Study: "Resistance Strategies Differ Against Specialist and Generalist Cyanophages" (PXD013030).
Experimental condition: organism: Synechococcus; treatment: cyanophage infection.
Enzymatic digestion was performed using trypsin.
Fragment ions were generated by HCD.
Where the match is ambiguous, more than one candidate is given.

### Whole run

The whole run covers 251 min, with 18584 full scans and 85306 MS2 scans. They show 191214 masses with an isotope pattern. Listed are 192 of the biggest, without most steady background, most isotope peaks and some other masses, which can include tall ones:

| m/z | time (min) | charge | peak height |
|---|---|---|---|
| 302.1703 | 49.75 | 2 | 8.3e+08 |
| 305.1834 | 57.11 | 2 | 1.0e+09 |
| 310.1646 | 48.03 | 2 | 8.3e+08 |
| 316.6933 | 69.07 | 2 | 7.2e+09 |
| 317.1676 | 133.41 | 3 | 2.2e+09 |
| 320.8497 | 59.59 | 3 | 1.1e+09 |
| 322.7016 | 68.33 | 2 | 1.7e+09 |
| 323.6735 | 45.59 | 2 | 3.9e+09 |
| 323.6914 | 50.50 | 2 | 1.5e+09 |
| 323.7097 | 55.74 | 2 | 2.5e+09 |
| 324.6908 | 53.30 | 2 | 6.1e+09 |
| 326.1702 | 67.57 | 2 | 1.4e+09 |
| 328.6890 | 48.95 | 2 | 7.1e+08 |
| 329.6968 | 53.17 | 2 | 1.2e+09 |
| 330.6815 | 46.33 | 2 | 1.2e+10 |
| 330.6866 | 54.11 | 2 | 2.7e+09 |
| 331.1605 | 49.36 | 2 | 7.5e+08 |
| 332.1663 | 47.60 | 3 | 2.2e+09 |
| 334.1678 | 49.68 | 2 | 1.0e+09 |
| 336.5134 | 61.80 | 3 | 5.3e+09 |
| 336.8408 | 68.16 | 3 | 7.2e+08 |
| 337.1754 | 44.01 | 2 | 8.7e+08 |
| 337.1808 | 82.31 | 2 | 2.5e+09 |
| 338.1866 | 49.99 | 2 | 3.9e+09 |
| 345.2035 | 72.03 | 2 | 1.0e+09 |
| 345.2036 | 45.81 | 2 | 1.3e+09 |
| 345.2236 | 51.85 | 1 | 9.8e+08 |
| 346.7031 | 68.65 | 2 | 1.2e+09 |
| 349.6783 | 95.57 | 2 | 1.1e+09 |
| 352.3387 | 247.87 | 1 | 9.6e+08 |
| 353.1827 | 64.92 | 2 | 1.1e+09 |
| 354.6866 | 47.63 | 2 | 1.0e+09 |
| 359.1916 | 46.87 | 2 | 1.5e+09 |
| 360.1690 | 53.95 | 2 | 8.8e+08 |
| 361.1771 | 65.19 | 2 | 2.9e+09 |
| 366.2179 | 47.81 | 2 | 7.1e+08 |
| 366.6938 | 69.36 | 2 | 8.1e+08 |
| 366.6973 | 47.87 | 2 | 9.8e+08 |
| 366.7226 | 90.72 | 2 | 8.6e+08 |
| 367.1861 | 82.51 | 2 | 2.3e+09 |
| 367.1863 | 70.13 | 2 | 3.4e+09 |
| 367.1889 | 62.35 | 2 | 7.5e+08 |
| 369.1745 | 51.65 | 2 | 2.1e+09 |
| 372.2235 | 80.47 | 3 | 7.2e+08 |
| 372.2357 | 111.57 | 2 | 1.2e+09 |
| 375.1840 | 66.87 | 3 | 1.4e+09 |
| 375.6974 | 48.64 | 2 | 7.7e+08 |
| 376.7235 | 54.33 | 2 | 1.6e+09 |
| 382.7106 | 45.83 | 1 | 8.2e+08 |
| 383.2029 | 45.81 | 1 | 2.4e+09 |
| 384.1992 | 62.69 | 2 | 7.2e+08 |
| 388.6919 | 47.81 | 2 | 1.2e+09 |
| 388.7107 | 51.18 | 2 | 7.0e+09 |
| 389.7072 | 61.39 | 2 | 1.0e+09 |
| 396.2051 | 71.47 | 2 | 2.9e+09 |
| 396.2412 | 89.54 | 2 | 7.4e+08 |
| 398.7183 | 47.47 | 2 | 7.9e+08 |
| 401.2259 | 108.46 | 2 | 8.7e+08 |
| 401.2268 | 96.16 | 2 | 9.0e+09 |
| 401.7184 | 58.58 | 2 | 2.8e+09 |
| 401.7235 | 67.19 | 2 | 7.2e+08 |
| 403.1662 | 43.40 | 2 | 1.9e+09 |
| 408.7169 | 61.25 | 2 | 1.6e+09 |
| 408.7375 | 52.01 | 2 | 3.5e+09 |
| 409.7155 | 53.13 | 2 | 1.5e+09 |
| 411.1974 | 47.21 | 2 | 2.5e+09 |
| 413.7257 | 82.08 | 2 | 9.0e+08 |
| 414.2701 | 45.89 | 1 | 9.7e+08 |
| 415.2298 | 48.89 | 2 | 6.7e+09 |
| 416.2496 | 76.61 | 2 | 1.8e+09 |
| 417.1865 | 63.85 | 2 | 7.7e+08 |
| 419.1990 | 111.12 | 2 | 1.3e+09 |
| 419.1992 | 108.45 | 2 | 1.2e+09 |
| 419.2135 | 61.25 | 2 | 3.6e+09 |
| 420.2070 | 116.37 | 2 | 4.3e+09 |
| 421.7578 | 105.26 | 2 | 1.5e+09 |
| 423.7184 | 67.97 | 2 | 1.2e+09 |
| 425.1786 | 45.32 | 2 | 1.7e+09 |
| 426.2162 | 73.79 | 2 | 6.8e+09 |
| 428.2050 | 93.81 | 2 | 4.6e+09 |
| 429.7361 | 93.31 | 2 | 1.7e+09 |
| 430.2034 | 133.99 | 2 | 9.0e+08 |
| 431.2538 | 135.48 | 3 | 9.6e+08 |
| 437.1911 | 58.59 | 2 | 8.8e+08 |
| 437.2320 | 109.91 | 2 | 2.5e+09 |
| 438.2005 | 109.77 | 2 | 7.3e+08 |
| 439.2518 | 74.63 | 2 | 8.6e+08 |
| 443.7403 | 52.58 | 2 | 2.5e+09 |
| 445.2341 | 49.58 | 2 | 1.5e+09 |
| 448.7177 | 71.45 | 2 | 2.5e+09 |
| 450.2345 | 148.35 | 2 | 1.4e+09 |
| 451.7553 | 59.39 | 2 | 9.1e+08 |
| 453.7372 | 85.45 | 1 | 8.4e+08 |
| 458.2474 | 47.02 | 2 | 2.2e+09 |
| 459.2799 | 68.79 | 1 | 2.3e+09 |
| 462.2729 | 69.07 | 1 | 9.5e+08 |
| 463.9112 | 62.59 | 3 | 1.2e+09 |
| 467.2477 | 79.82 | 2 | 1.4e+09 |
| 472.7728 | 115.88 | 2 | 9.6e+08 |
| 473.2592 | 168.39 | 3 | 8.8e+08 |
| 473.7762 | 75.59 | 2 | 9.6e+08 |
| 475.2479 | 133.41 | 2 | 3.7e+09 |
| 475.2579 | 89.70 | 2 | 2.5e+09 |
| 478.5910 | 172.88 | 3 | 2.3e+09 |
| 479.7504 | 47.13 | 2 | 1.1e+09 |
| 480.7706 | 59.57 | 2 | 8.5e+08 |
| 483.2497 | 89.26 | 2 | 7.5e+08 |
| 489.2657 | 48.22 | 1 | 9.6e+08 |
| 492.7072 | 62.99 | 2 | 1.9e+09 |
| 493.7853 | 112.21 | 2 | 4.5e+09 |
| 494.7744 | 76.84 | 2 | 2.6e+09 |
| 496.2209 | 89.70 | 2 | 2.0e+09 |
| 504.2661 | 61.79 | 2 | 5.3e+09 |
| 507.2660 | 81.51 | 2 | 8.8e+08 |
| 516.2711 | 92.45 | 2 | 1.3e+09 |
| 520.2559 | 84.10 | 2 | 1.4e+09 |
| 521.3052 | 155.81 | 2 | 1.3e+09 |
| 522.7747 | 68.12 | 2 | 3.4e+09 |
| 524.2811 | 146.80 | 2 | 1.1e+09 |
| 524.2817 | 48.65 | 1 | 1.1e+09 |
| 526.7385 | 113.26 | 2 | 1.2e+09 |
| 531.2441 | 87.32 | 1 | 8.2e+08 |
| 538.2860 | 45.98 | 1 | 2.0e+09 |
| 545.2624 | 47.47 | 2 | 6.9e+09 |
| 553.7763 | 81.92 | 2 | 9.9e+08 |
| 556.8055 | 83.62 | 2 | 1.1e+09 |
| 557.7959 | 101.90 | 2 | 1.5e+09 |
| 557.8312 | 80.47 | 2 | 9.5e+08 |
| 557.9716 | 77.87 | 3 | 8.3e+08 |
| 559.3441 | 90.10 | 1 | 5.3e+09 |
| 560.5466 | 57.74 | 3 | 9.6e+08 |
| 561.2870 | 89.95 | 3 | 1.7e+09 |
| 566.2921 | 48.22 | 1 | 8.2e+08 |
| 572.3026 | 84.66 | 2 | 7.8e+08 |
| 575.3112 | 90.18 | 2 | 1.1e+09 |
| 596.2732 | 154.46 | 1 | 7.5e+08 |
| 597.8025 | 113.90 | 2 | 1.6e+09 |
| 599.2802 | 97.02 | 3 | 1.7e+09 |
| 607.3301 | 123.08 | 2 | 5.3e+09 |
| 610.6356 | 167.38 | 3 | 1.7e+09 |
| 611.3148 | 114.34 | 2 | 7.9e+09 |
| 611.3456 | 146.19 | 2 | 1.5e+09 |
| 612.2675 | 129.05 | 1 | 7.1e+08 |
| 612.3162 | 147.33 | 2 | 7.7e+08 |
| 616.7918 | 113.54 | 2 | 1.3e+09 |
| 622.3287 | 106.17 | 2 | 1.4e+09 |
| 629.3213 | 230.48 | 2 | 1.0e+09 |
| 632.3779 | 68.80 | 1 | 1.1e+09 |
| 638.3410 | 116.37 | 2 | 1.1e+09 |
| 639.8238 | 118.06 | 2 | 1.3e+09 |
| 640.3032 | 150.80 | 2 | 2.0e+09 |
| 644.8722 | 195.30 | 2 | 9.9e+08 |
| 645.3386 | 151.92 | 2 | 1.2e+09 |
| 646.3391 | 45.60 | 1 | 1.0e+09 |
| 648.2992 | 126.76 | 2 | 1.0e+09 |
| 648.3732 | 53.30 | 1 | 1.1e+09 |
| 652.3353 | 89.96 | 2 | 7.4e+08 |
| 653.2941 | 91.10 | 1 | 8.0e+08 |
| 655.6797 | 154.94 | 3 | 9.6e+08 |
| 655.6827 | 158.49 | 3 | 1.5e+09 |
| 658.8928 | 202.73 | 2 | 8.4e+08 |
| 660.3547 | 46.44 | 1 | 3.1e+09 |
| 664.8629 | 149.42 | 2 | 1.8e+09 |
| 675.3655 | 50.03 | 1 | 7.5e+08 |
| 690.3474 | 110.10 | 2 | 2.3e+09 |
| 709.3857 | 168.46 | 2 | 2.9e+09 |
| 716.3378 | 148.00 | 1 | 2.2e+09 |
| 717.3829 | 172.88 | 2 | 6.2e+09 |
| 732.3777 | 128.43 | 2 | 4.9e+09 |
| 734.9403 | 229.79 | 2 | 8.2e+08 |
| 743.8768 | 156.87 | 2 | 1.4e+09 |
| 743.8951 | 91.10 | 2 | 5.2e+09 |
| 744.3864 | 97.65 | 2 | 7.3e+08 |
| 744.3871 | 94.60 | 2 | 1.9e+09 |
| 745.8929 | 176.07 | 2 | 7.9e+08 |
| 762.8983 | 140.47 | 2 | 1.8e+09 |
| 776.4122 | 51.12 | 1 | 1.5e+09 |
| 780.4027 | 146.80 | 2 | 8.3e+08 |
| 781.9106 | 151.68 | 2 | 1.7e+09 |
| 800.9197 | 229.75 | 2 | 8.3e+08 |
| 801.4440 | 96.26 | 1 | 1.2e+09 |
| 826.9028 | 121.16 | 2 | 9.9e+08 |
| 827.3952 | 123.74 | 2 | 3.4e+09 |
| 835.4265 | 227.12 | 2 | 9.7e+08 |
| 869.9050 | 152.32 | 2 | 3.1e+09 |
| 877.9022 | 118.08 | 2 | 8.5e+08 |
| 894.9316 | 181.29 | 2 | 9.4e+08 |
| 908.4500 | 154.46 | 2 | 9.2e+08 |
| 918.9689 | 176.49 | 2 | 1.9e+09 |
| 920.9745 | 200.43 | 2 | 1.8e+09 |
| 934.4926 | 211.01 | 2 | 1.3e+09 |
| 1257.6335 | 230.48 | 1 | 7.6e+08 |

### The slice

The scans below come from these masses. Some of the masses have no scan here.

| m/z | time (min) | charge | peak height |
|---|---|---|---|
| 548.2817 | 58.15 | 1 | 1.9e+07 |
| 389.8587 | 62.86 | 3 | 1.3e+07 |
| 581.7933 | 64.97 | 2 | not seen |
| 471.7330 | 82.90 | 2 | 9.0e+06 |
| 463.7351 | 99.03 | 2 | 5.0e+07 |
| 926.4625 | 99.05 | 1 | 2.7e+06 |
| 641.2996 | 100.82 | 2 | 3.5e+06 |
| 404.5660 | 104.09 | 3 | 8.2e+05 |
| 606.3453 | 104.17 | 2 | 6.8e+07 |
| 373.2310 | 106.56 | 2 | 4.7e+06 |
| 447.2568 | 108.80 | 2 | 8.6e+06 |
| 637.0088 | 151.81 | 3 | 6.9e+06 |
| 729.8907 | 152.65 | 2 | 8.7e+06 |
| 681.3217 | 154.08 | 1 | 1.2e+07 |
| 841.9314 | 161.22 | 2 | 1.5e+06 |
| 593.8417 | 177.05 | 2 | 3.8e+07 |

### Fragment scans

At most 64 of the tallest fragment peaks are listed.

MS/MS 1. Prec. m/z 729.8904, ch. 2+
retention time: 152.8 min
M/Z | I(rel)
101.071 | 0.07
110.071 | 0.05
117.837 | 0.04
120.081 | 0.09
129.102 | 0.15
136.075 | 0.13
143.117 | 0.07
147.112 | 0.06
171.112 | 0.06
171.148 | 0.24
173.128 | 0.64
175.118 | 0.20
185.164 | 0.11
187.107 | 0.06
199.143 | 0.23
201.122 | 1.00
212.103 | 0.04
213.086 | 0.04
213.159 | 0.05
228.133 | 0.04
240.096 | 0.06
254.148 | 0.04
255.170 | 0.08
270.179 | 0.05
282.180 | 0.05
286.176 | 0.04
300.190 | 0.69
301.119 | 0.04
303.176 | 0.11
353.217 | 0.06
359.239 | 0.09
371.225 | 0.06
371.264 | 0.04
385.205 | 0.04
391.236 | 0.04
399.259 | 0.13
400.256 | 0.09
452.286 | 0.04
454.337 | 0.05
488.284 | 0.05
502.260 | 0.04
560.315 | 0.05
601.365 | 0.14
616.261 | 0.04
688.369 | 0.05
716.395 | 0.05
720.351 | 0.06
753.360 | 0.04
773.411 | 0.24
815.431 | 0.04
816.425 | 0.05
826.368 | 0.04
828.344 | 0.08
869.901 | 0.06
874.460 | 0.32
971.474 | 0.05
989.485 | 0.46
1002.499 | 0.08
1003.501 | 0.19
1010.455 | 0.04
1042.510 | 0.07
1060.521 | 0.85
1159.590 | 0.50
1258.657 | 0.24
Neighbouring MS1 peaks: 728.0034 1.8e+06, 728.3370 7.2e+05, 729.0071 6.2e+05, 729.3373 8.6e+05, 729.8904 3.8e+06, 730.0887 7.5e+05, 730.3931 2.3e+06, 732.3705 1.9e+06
Marked peaks: y1 = 175.118 | y3 = 359.239 | y4 = 488.284 | y5 = 601.365 | y6 = 716.395 | y7 = 773.411 | y8 = 874.460 | y9 = 989.485 | y10 = 1060.521 | y11 = 1159.590 | y12 = 1258.657 | b2 = 201.122 | b3 = 300.190 | b4 = 399.259 | y9-18 = 971.474 | y10-18 = 1042.510 | b3-18 = 282.180 | b5-18 = 452.286 | a2 = 173.128 | a4 = 371.264 | int(VA-28) = 143.117 | int(VA) = 171.112 | int(VV-28) = 171.148 | int(VV) = 199.143 | int(VVA) = 270.179 | int(VVAD) = 385.205
Proposed peptide: TVVVADTGDLEAIR
Posterior probability: 0.99

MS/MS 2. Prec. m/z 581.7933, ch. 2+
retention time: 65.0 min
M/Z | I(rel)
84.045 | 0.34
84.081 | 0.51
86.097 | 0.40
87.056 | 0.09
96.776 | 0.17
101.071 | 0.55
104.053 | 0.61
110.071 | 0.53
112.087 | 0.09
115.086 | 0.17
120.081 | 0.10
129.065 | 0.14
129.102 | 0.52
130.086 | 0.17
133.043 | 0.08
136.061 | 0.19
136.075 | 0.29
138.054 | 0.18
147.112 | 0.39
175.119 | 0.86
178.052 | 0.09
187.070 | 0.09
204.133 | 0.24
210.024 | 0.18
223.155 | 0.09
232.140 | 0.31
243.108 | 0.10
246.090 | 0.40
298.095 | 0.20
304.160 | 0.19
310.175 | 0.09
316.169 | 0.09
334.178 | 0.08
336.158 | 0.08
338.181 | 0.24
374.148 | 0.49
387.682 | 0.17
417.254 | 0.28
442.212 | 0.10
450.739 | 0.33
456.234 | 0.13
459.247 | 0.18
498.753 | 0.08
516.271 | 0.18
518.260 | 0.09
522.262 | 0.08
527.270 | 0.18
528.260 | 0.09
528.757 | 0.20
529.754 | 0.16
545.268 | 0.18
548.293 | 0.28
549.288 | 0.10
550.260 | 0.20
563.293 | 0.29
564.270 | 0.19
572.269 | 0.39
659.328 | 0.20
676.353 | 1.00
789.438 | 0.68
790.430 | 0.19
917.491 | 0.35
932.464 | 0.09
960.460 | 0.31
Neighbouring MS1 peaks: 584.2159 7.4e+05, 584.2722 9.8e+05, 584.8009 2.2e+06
Marked peaks: y1 = 175.119 | y2 = 232.140 | y3 = 417.254 | y4 = 548.293 | y5 = 676.353 | y6 = 789.438 | y7 = 917.491 | y7^2 = 459.247 | y8^2 = 516.271 | b2 = 246.090 | b3 = 374.148 | y5-17 = 659.328 | y7-17^2 = 450.739 | int(NQ) = 243.108 | immonium Q-17 = 84.045 | immonium L/I = 86.097 | immonium N = 87.056 | immonium Q = 101.071 | immonium M = 104.053 | immonium R-17 = 112.087
Proposed peptide: MNQIQMK(+57.02)GR
Posterior probability: 0.75

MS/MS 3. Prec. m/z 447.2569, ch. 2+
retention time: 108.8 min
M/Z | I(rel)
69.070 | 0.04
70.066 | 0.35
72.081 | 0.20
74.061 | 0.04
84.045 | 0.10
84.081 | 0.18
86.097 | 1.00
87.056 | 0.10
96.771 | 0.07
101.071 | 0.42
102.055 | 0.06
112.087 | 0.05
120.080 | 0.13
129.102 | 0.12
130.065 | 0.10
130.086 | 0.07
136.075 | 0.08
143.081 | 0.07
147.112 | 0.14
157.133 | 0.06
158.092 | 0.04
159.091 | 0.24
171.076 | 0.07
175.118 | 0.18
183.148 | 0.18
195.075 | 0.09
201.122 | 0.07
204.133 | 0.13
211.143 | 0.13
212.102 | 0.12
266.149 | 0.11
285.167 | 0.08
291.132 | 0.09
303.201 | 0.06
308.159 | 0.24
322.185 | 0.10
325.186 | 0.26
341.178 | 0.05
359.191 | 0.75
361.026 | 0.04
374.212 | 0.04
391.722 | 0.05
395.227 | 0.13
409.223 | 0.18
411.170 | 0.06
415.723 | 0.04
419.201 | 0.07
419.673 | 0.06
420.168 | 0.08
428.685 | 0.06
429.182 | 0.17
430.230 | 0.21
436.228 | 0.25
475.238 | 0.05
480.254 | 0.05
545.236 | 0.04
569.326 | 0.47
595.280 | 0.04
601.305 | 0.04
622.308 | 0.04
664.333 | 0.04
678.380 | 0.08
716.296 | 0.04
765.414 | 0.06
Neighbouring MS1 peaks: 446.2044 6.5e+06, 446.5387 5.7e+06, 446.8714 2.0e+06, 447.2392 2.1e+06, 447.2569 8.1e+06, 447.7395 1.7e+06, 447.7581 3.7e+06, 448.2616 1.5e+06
Marked peaks: y1 = 147.112 | y3 = 359.191 | y5 = 569.326 | y5^2 = 285.167 | b2 = 212.102 | b3 = 325.186 | y1-18 = 129.102 | y1-17 = 130.086 | y3-18 = 341.178 | b2-17 = 195.075 | b3-17 = 308.159 | a1 = 87.056 | int(PI-28) = 183.148 | int(PI) = 211.143 | immonium P = 70.066 | immonium K-17 = 84.081 | immonium L/I = 86.097
Proposed peptide: NPIPIPDK
Posterior probability: 0.90

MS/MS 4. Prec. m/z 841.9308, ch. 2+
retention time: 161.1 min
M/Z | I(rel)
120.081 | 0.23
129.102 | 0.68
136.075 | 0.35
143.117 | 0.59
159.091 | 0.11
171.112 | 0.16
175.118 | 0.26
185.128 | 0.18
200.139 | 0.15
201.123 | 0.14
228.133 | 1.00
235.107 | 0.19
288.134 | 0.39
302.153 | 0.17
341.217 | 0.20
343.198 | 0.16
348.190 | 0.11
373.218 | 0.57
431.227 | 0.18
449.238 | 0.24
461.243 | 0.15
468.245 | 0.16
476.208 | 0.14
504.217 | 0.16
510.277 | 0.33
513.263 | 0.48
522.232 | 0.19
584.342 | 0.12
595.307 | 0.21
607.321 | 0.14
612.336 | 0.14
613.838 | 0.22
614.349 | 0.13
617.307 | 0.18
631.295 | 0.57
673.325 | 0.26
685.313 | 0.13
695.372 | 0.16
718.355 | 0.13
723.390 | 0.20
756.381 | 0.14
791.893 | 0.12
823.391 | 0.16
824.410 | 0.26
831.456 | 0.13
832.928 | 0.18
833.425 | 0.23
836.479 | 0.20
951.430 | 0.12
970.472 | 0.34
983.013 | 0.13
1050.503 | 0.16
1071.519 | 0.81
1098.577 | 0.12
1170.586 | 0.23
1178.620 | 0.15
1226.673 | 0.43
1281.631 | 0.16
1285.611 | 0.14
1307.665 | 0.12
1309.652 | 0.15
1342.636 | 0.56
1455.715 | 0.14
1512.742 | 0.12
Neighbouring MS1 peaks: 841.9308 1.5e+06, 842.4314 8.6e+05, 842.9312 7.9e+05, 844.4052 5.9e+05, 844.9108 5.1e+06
Marked peaks: y1 = 175.118 | y5 = 631.295 | y8 = 970.472 | y9 = 1071.519 | y10 = 1170.586 | y11 = 1285.611 | y12 = 1342.636 | y13 = 1455.715 | y14 = 1512.742 | b1 = 171.112 | b2 = 228.133 | b3 = 341.217 | b5 = 513.263 | b6 = 612.336 | b7-18 = 695.372 | b8-18 = 824.410 | a1 = 143.117 | a2 = 200.139 | a6 = 584.342 | parent-18^2 = 832.928 | int(VT) = 201.123 | parent-18^2 iso1 = 833.425
Proposed peptide: (+57.02)-LGIGDVTEPLPQAC(+57.02)R
Posterior probability: 0.85

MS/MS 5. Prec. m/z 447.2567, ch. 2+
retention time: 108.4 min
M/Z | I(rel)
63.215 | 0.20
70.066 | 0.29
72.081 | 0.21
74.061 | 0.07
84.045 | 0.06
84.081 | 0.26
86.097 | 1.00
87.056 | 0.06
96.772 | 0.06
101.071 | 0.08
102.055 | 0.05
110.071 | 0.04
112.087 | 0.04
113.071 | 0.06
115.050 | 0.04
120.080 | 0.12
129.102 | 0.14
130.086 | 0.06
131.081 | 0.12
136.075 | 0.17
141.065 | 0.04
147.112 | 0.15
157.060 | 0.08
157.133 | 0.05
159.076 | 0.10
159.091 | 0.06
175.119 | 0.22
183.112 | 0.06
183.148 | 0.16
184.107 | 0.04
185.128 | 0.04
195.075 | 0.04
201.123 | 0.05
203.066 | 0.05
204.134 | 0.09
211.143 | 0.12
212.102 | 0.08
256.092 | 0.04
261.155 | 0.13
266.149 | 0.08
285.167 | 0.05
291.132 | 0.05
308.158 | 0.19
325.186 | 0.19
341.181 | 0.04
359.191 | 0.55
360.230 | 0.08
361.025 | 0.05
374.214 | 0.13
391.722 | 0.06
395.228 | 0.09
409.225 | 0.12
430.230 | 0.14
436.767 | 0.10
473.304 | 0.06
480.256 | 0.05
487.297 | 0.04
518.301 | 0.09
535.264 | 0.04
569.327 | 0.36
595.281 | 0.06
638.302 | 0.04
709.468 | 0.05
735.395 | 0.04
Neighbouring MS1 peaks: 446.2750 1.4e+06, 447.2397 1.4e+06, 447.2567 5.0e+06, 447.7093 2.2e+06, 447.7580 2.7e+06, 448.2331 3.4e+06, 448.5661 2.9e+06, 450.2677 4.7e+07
The same precursor as scan 3 and at about the same time. Recurring here: that scan's b2, b3, y1, y3, y5 and y5^2.
Marked peaks: y1 = 147.112 | y3 = 359.191 | y5 = 569.327 | y5^2 = 285.167 | b2 = 212.102 | b3 = 325.186 | y1-18 = 129.102 | y1-17 = 130.086 | y3-18 = 341.181 | b2-17 = 195.075 | b3-17 = 308.158 | a1 = 87.056 | a2 = 184.107 | int(PI-28) = 183.148 | int(PI) = 211.143 | immonium P = 70.066 | immonium K-17 = 84.081 | immonium L/I = 86.097
Proposed peptide: NPIPIPDK
Posterior probability: 0.95

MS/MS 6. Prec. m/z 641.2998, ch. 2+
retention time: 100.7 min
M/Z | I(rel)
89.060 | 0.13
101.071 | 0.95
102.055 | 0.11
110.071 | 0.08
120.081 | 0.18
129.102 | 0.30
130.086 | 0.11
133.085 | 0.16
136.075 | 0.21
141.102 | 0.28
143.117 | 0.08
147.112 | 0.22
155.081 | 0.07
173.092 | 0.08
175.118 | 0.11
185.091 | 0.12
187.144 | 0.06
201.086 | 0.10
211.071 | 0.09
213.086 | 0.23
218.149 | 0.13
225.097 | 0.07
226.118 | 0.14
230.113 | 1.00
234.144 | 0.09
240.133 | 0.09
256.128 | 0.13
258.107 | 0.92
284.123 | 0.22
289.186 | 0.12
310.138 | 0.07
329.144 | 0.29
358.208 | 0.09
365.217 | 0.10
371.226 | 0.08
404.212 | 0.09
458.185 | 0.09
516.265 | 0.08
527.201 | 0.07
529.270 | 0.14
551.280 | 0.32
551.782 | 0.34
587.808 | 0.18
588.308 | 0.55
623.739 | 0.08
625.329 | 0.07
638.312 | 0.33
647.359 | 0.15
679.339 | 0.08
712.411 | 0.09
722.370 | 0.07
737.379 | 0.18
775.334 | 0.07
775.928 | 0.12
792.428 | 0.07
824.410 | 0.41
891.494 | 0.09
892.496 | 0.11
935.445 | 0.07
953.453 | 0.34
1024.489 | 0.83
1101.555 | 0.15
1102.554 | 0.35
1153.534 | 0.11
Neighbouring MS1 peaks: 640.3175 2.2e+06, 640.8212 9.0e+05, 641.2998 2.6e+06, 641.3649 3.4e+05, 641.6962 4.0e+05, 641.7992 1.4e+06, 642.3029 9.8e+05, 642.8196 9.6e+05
Marked peaks: y1 = 147.112 | y2 = 218.149 | y3 = 289.186 | y4 = 404.212 | y5 = 551.280 | y6 = 638.312 | y7 = 737.379 | y8 = 824.410 | y9 = 953.453 | y10 = 1024.489 | y11 = 1153.534 | b2 = 258.107 | b3 = 329.144 | b4 = 458.185 | y1-18 = 129.102 | y1-17 = 130.086 | y9-18 = 935.445 | a1 = 101.071 | a2 = 230.113 | int(EA-28) = 173.092 | int(EA) = 201.086 | immonium E = 102.055 | immonium F = 120.081
Proposed peptide: (+57.02)-AEAESVSFDAAK
Posterior probability: 0.80
Next best: AE(+57.02)AESVSFDAAK (0.05)

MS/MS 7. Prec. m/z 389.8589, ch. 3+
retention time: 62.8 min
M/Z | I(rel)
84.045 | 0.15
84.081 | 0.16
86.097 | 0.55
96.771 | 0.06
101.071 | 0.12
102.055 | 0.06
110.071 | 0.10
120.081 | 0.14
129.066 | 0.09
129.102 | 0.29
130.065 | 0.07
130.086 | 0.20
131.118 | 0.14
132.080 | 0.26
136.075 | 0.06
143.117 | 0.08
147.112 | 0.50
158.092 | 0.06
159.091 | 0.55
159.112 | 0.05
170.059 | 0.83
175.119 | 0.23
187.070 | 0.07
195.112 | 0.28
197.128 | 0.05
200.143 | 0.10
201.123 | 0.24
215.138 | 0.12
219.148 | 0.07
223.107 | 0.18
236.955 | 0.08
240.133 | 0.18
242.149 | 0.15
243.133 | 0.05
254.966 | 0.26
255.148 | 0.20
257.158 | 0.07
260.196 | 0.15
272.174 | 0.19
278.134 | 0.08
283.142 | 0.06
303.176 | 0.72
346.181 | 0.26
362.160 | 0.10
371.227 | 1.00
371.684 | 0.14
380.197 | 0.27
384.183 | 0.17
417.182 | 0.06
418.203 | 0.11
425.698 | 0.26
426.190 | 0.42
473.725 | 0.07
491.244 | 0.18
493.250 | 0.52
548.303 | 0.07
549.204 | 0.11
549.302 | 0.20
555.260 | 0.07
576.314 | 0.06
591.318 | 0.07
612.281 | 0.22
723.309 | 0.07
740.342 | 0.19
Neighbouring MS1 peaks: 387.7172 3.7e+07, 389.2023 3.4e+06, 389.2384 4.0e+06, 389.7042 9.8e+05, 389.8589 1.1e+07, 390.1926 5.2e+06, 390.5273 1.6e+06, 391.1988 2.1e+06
Marked peaks: y1 = 175.119 | y2 = 303.176 | y3 = 418.203 | y4 = 555.260 | y4^2 = 278.134 | y5 = 612.281 | y6 = 740.342 | y8^2 = 491.244 | y1-17 = 158.092 | y6-17 = 723.309 | y6-17^2 = 362.160 | y7-18^2 = 425.698 | y7-17^2 = 426.190 | a2 = 272.174 | parent-17^3 = 384.183 | immonium Q-17 = 84.045 | immonium L/I = 86.097 | immonium Q = 101.071 | immonium H = 110.071 | immonium W = 159.091
Proposed peptide: WLQQGHDQR
Posterior probability: 0.99

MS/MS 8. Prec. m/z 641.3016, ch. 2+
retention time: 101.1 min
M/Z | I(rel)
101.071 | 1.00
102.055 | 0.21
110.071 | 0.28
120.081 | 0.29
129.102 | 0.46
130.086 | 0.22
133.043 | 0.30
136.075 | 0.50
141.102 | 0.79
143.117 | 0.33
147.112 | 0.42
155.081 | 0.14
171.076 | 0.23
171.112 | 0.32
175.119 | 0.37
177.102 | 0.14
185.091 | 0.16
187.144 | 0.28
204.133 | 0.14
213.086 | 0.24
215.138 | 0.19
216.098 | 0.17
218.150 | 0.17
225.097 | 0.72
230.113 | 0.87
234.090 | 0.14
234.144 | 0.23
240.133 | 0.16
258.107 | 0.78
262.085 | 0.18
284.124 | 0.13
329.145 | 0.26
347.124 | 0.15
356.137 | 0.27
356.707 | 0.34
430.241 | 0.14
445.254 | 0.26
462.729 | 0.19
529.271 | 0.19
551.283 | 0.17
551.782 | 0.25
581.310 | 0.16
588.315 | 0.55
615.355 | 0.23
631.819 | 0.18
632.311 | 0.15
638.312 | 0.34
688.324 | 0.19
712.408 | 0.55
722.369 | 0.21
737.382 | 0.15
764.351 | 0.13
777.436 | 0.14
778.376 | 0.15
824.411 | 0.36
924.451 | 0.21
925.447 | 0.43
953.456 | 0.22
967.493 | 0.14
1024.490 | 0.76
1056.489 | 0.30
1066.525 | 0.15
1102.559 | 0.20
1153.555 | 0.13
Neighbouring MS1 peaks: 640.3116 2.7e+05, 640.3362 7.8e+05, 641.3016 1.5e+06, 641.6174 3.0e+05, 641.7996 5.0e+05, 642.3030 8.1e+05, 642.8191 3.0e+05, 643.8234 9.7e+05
Marked peaks: y1 = 147.112 | y2 = 218.150 | y5 = 551.283 | y6 = 638.312 | y7 = 737.382 | y8 = 824.411 | y9 = 953.456 | y10 = 1024.490 | b2 = 258.107 | b3 = 329.145 | y1-18 = 129.102 | y1-17 = 130.086 | a1 = 101.071 | a2 = 230.113 | immonium E = 102.055 | immonium F = 120.081
Proposed peptide: (+57.02)-AEAESVSFDAAK
Posterior probability: 0.45
Next best: AE(+57.02)AESVSFDAAK (0.25)

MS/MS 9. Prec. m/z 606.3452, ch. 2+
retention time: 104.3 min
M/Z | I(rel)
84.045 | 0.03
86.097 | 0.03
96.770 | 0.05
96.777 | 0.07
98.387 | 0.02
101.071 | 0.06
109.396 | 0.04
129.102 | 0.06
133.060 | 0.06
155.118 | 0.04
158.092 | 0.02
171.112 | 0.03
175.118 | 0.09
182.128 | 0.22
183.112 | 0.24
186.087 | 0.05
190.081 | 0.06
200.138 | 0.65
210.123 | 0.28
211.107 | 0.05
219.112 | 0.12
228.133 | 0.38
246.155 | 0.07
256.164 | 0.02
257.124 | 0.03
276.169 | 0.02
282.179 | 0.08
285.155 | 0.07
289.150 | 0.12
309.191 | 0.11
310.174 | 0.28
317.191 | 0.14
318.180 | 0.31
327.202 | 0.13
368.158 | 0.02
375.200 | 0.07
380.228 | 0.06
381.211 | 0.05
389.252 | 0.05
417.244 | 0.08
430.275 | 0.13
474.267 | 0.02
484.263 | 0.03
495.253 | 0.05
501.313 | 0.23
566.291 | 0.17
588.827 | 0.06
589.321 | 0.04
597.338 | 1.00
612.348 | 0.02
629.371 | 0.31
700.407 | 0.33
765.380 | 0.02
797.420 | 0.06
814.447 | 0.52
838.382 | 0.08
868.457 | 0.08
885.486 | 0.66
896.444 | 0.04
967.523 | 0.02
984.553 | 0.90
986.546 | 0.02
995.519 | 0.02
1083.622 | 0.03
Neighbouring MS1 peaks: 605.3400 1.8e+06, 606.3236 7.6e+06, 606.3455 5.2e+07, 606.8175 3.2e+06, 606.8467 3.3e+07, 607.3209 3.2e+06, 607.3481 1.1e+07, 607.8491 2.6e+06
Marked peaks: y1 = 175.118 | y2 = 246.155 | y3 = 317.191 | y4 = 430.275 | y5 = 501.313 | y6 = 629.371 | y7 = 700.407 | y8 = 814.447 | y9 = 885.486 | y10 = 984.553 | y11 = 1083.622 | b2 = 228.133 | b3 = 327.202 | y1-17 = 158.092 | y6-17 = 612.348 | y8-17 = 797.420 | y9-17 = 868.457 | y10-17 = 967.523 | y10-17^2 = 484.263 | b2-18 = 210.123 | b2-17 = 211.107 | b3-18 = 309.191 | b3-17 = 310.174 | b4-18 = 380.228 | b4-17 = 381.211 | b5-17 = 495.253 | b6-17 = 566.291 | b8-17 = 765.380 | a1 = 101.071 | a2 = 200.138 | parent-18^2 = 597.338 | int(VA) = 171.112 | int(AN) = 186.087 | int(ALA) = 256.164 | int(ANA) = 257.124 | int(VAN) = 285.155 | immonium Q-17 = 84.045 | immonium L/I = 86.097
Proposed peptide: QVVANAQALAAR
Posterior probability: 0.99

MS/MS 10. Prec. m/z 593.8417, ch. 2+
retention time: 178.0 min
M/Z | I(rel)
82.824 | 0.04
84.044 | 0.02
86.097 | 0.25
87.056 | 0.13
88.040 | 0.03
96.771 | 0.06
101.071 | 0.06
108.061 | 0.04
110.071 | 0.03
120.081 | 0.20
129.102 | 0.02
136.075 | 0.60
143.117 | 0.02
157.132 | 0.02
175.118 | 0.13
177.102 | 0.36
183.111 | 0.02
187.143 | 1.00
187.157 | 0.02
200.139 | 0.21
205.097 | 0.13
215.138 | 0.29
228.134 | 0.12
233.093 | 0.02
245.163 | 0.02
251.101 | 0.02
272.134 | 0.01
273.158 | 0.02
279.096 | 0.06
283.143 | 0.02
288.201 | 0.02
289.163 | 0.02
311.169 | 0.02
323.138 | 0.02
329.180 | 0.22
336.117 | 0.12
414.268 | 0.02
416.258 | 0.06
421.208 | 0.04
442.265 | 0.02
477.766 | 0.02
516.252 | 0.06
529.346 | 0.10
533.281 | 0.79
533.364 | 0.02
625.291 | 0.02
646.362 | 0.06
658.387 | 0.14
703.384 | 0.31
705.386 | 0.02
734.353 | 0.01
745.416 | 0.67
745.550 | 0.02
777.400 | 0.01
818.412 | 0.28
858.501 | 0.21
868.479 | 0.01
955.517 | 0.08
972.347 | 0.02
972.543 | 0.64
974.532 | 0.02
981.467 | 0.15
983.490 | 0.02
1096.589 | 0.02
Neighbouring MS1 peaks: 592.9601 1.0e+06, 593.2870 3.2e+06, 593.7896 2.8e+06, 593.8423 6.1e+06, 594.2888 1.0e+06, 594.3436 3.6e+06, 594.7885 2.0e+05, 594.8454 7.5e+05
Marked peaks: none
Proposed peptide: unassigned

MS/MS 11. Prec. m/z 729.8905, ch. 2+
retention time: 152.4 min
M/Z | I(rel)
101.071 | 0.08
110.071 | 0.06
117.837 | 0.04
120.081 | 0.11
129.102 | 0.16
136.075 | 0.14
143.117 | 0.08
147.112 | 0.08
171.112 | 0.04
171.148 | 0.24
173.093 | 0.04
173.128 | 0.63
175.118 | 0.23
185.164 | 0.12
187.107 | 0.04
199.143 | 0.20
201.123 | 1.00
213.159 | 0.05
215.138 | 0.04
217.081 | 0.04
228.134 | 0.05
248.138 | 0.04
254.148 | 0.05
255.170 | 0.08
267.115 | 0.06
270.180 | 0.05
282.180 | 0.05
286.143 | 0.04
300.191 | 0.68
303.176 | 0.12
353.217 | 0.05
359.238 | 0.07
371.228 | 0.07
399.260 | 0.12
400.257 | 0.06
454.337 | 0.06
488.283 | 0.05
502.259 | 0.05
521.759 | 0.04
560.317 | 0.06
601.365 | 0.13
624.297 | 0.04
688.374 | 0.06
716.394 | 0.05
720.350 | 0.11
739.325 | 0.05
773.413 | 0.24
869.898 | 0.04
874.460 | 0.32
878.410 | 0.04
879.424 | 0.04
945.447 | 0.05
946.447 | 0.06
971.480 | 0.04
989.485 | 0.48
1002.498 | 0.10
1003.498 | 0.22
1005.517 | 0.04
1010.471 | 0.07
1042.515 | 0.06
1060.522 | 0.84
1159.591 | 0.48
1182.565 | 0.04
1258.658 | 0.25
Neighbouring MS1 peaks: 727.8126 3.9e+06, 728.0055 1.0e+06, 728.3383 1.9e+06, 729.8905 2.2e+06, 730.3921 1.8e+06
The same precursor as scan 1 and at about the same time. Shared peaks include scan 1's y5, y6, y7, y8, y9, y10, y11 and y12.
Marked peaks: y1 = 175.118 | y3 = 359.238 | y4 = 488.283 | y5 = 601.365 | y6 = 716.394 | y7 = 773.413 | y8 = 874.460 | y9 = 989.485 | y10 = 1060.522 | y11 = 1159.591 | y12 = 1258.658 | b2 = 201.123 | b3 = 300.191 | b4 = 399.260 | y9-18 = 971.480 | y10-18 = 1042.515 | y10-18^2 = 521.759 | b3-18 = 282.180 | a2 = 173.128 | int(VA-28) = 143.117 | int(VA) = 171.112 | int(VV-28) = 171.148 | int(VV) = 199.143 | int(DT) = 217.081 | int(VVA) = 270.180
Proposed peptide: TVVVADTGDLEAIR
Posterior probability: 0.99

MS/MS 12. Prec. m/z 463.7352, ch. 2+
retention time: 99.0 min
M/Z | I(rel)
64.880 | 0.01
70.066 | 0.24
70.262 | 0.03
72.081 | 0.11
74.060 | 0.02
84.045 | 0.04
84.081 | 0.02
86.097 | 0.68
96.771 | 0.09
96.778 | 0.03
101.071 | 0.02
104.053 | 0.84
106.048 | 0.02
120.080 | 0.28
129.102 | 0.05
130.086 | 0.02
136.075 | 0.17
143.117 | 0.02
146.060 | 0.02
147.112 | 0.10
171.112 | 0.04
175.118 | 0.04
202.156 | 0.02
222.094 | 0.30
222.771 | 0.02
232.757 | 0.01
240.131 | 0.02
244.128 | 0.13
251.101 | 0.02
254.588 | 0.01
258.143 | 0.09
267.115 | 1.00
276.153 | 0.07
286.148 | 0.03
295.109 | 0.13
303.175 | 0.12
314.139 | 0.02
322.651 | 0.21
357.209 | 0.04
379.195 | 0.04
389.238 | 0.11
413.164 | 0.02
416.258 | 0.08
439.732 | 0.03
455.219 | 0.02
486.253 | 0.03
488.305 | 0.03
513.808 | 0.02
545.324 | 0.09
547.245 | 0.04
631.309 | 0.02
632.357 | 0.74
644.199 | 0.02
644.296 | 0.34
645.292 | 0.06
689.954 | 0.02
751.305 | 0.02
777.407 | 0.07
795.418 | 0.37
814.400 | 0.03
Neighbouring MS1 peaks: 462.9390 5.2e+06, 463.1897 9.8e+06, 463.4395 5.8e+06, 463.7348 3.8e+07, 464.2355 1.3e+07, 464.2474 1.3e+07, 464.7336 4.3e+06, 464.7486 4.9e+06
Marked peaks: y1 = 147.112 | y2 = 276.153 | y3 = 389.238 | y4 = 488.305 | y5 = 545.324 | y6 = 632.357 | y7 = 795.418 | b2 = 295.109 | y1-18 = 129.102 | y1-17 = 130.086 | y2-18 = 258.143 | y7-18 = 777.407 | a2 = 267.115 | parent-17^2 = 455.219 | int(SGV) = 244.128 | int(YS) = 251.101 | int(SGVL) = 357.209 | immonium V = 72.081 | immonium E-18 = 84.045 | immonium K-17 = 84.081 | immonium L/I = 86.097 | immonium M = 104.053 | immonium Y = 136.075
Proposed peptide: MYSGVLEK
Posterior probability: 0.99

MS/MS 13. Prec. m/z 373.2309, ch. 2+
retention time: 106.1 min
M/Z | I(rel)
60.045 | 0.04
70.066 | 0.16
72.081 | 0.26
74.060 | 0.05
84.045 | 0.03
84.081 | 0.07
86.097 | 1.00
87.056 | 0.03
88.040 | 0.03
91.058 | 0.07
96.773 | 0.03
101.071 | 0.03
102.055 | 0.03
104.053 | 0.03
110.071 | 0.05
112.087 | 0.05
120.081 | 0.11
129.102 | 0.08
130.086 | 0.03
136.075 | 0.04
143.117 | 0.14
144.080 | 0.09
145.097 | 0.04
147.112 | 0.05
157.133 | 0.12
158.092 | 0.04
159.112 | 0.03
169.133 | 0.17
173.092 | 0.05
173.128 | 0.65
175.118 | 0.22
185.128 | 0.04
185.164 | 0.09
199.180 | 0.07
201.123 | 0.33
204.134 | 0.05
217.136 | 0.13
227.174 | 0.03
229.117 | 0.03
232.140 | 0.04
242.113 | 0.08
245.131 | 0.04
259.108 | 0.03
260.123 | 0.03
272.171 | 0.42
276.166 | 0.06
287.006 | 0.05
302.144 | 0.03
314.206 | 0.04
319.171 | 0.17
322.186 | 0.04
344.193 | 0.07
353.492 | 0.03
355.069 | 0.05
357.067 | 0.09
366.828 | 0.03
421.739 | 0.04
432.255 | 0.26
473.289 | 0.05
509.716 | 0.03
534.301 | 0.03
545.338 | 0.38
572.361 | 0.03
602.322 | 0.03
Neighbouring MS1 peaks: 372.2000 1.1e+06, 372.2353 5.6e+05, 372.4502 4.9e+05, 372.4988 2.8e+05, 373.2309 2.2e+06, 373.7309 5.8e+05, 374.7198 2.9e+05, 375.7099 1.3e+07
Marked peaks: none
Proposed peptide: unassigned

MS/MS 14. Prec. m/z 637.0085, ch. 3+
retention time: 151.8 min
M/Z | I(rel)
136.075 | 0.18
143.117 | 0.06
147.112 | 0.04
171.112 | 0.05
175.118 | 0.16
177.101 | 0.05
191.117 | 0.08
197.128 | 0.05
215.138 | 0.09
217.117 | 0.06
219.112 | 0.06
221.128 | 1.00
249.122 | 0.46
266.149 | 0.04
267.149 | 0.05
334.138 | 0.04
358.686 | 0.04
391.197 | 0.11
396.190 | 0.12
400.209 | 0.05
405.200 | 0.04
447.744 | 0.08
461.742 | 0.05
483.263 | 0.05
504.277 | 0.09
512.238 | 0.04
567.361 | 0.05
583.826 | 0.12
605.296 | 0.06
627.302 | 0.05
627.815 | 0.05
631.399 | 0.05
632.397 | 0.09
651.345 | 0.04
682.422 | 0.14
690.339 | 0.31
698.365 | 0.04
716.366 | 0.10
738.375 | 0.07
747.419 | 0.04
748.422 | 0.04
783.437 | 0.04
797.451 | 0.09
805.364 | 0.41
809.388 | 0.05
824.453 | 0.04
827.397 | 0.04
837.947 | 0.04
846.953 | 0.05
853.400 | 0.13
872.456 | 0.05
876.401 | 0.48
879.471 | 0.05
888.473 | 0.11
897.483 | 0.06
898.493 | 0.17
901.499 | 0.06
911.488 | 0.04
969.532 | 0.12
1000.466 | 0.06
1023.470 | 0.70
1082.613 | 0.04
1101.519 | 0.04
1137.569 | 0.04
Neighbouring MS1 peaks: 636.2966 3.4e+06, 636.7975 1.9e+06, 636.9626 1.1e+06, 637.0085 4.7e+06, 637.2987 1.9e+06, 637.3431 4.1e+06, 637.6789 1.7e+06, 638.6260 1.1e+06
Marked peaks: y2 = 217.117 | y6 = 682.422 | y7 = 797.451 | y8 = 898.493 | y9 = 969.532 | y10 = 1082.613 | b7 = 827.397 | b15^2 = 846.953 | b16^2 = 897.483 | b5-18 = 605.296 | b7-18 = 809.388 | b7-18^2 = 405.200 | b8-18^2 = 461.742 | b15-18^2 = 837.947 | b16-18^2 = 888.473 | a2 = 215.138
Proposed peptide: ELKDHGFLATDVRPITP
Posterior probability: 0.90

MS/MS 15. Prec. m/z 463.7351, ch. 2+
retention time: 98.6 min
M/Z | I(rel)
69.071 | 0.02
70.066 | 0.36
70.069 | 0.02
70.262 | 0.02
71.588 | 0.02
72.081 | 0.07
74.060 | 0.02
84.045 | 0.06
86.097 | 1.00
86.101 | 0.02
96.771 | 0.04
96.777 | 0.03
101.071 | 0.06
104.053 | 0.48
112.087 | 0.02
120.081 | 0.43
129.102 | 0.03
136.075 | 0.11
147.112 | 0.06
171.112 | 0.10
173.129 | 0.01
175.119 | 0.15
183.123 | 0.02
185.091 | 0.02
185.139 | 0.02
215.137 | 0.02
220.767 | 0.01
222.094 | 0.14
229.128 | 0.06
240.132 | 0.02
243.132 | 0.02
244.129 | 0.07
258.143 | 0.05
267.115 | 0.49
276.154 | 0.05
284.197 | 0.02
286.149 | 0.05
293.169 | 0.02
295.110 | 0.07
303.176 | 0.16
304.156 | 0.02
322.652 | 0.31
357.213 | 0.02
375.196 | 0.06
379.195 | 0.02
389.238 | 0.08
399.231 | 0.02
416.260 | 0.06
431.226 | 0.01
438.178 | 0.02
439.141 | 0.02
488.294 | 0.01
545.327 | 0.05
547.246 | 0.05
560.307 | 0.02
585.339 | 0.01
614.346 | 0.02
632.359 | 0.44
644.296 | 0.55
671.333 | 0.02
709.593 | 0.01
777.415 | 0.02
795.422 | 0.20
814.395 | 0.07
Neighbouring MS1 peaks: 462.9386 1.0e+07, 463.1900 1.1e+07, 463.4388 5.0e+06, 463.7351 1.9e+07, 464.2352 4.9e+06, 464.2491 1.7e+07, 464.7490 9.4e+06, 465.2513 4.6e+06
Same precursor as scan 12 and at about the same time. The peaks in common include that scan's b2, y1, y2, y3, y5, y6 and y7.
Marked peaks: y1 = 147.112 | y2 = 276.154 | y3 = 389.238 | y5 = 545.327 | y6 = 632.359 | y7 = 795.422 | b2 = 295.110 | y1-18 = 129.102 | y2-18 = 258.143 | y6-18 = 614.346 | y7-18 = 777.415 | a2 = 267.115 | int(LE-28) = 215.137 | int(LE) = 243.132 | int(SGV) = 244.129 | int(SGVL) = 357.213 | immonium V = 72.081 | immonium E-18 = 84.045 | immonium L/I = 86.097 | immonium M = 104.053 | immonium Y = 136.075
Proposed peptide: MYSGVLEK
Posterior probability: 0.99

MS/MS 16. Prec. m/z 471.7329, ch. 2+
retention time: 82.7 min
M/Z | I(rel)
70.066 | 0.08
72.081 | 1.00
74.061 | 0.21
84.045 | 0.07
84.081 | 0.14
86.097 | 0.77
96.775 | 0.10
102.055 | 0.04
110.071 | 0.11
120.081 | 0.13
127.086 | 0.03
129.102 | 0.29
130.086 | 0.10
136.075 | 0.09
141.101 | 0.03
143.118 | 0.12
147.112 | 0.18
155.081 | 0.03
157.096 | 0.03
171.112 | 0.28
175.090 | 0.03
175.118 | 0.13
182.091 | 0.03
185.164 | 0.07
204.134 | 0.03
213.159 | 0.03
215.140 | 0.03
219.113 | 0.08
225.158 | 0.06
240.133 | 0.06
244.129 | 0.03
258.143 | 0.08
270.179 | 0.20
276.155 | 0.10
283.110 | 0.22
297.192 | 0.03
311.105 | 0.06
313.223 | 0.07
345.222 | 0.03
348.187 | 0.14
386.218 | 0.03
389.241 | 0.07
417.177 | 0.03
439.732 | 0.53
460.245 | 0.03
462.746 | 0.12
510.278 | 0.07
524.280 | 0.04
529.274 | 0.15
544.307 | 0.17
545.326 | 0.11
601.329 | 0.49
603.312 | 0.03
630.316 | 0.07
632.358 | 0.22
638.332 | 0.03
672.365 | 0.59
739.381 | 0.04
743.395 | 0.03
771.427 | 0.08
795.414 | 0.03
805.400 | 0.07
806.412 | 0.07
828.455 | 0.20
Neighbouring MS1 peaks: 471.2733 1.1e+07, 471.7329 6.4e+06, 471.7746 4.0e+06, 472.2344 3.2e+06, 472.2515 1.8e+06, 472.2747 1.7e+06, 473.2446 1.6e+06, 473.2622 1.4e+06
Against scan 12, this peptide measures about 16.00 Da heavier. The peaks in common include that scan's y1, y2, y3, y5, y6 and y7. Moved by the same mass: that scan's b2 to 311.105.
Marked peaks: y1 = 147.112 | y2 = 276.155 | y3 = 389.241 | y5 = 545.326 | y6 = 632.358 | y7 = 795.414 | b2 = 311.105 | y1-18 = 129.102 | y1-17 = 130.086 | y2-18 = 258.143 | b6-64 = 603.312 | a2 = 283.110 | parent-64^2 = 439.732 | int(SGV) = 244.129 | immonium V = 72.081 | immonium E-18 = 84.045 | immonium K-17 = 84.081 | immonium L/I = 86.097 | immonium E = 102.055 | immonium Y = 136.075
Proposed peptide: M(+15.99)YSGVLEK
Posterior probability: 0.99
Likely also present: LGVAGPVGSGK/2 at m/z 471.27, with b2 = 171.112 | y2 = 204.134 | b3 = 270.179 | y4 = 348.187 | y6 = 544.307 | y7 = 601.329 | y8 = 672.365 | y10 = 828.455

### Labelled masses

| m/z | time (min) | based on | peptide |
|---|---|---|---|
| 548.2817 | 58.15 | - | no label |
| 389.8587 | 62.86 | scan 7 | WLQQGHDQR |
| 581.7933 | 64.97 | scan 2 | MNQIQMK(+57.02)GR (uncertain) |
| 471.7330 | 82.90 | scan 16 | M(+15.99)YSGVLEK |
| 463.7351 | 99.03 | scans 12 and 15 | MYSGVLEK |
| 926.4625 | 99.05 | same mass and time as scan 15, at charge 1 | MYSGVLEK |
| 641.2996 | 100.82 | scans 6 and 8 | (+57.02)-AEAESVSFDAAK (site uncertain) |
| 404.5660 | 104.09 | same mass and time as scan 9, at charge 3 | QVVANAQALAAR |
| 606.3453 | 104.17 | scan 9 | QVVANAQALAAR |
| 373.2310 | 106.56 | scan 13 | no label |
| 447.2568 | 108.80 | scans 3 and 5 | NPIPIPDK |
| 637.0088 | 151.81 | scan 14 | ELKDHGFLATDVRPITP |
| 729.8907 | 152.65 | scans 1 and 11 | TVVVADTGDLEAIR |
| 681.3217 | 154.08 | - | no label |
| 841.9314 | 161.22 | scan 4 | (+57.02)-LGIGDVTEPLPQAC(+57.02)R |
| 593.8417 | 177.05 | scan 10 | no label |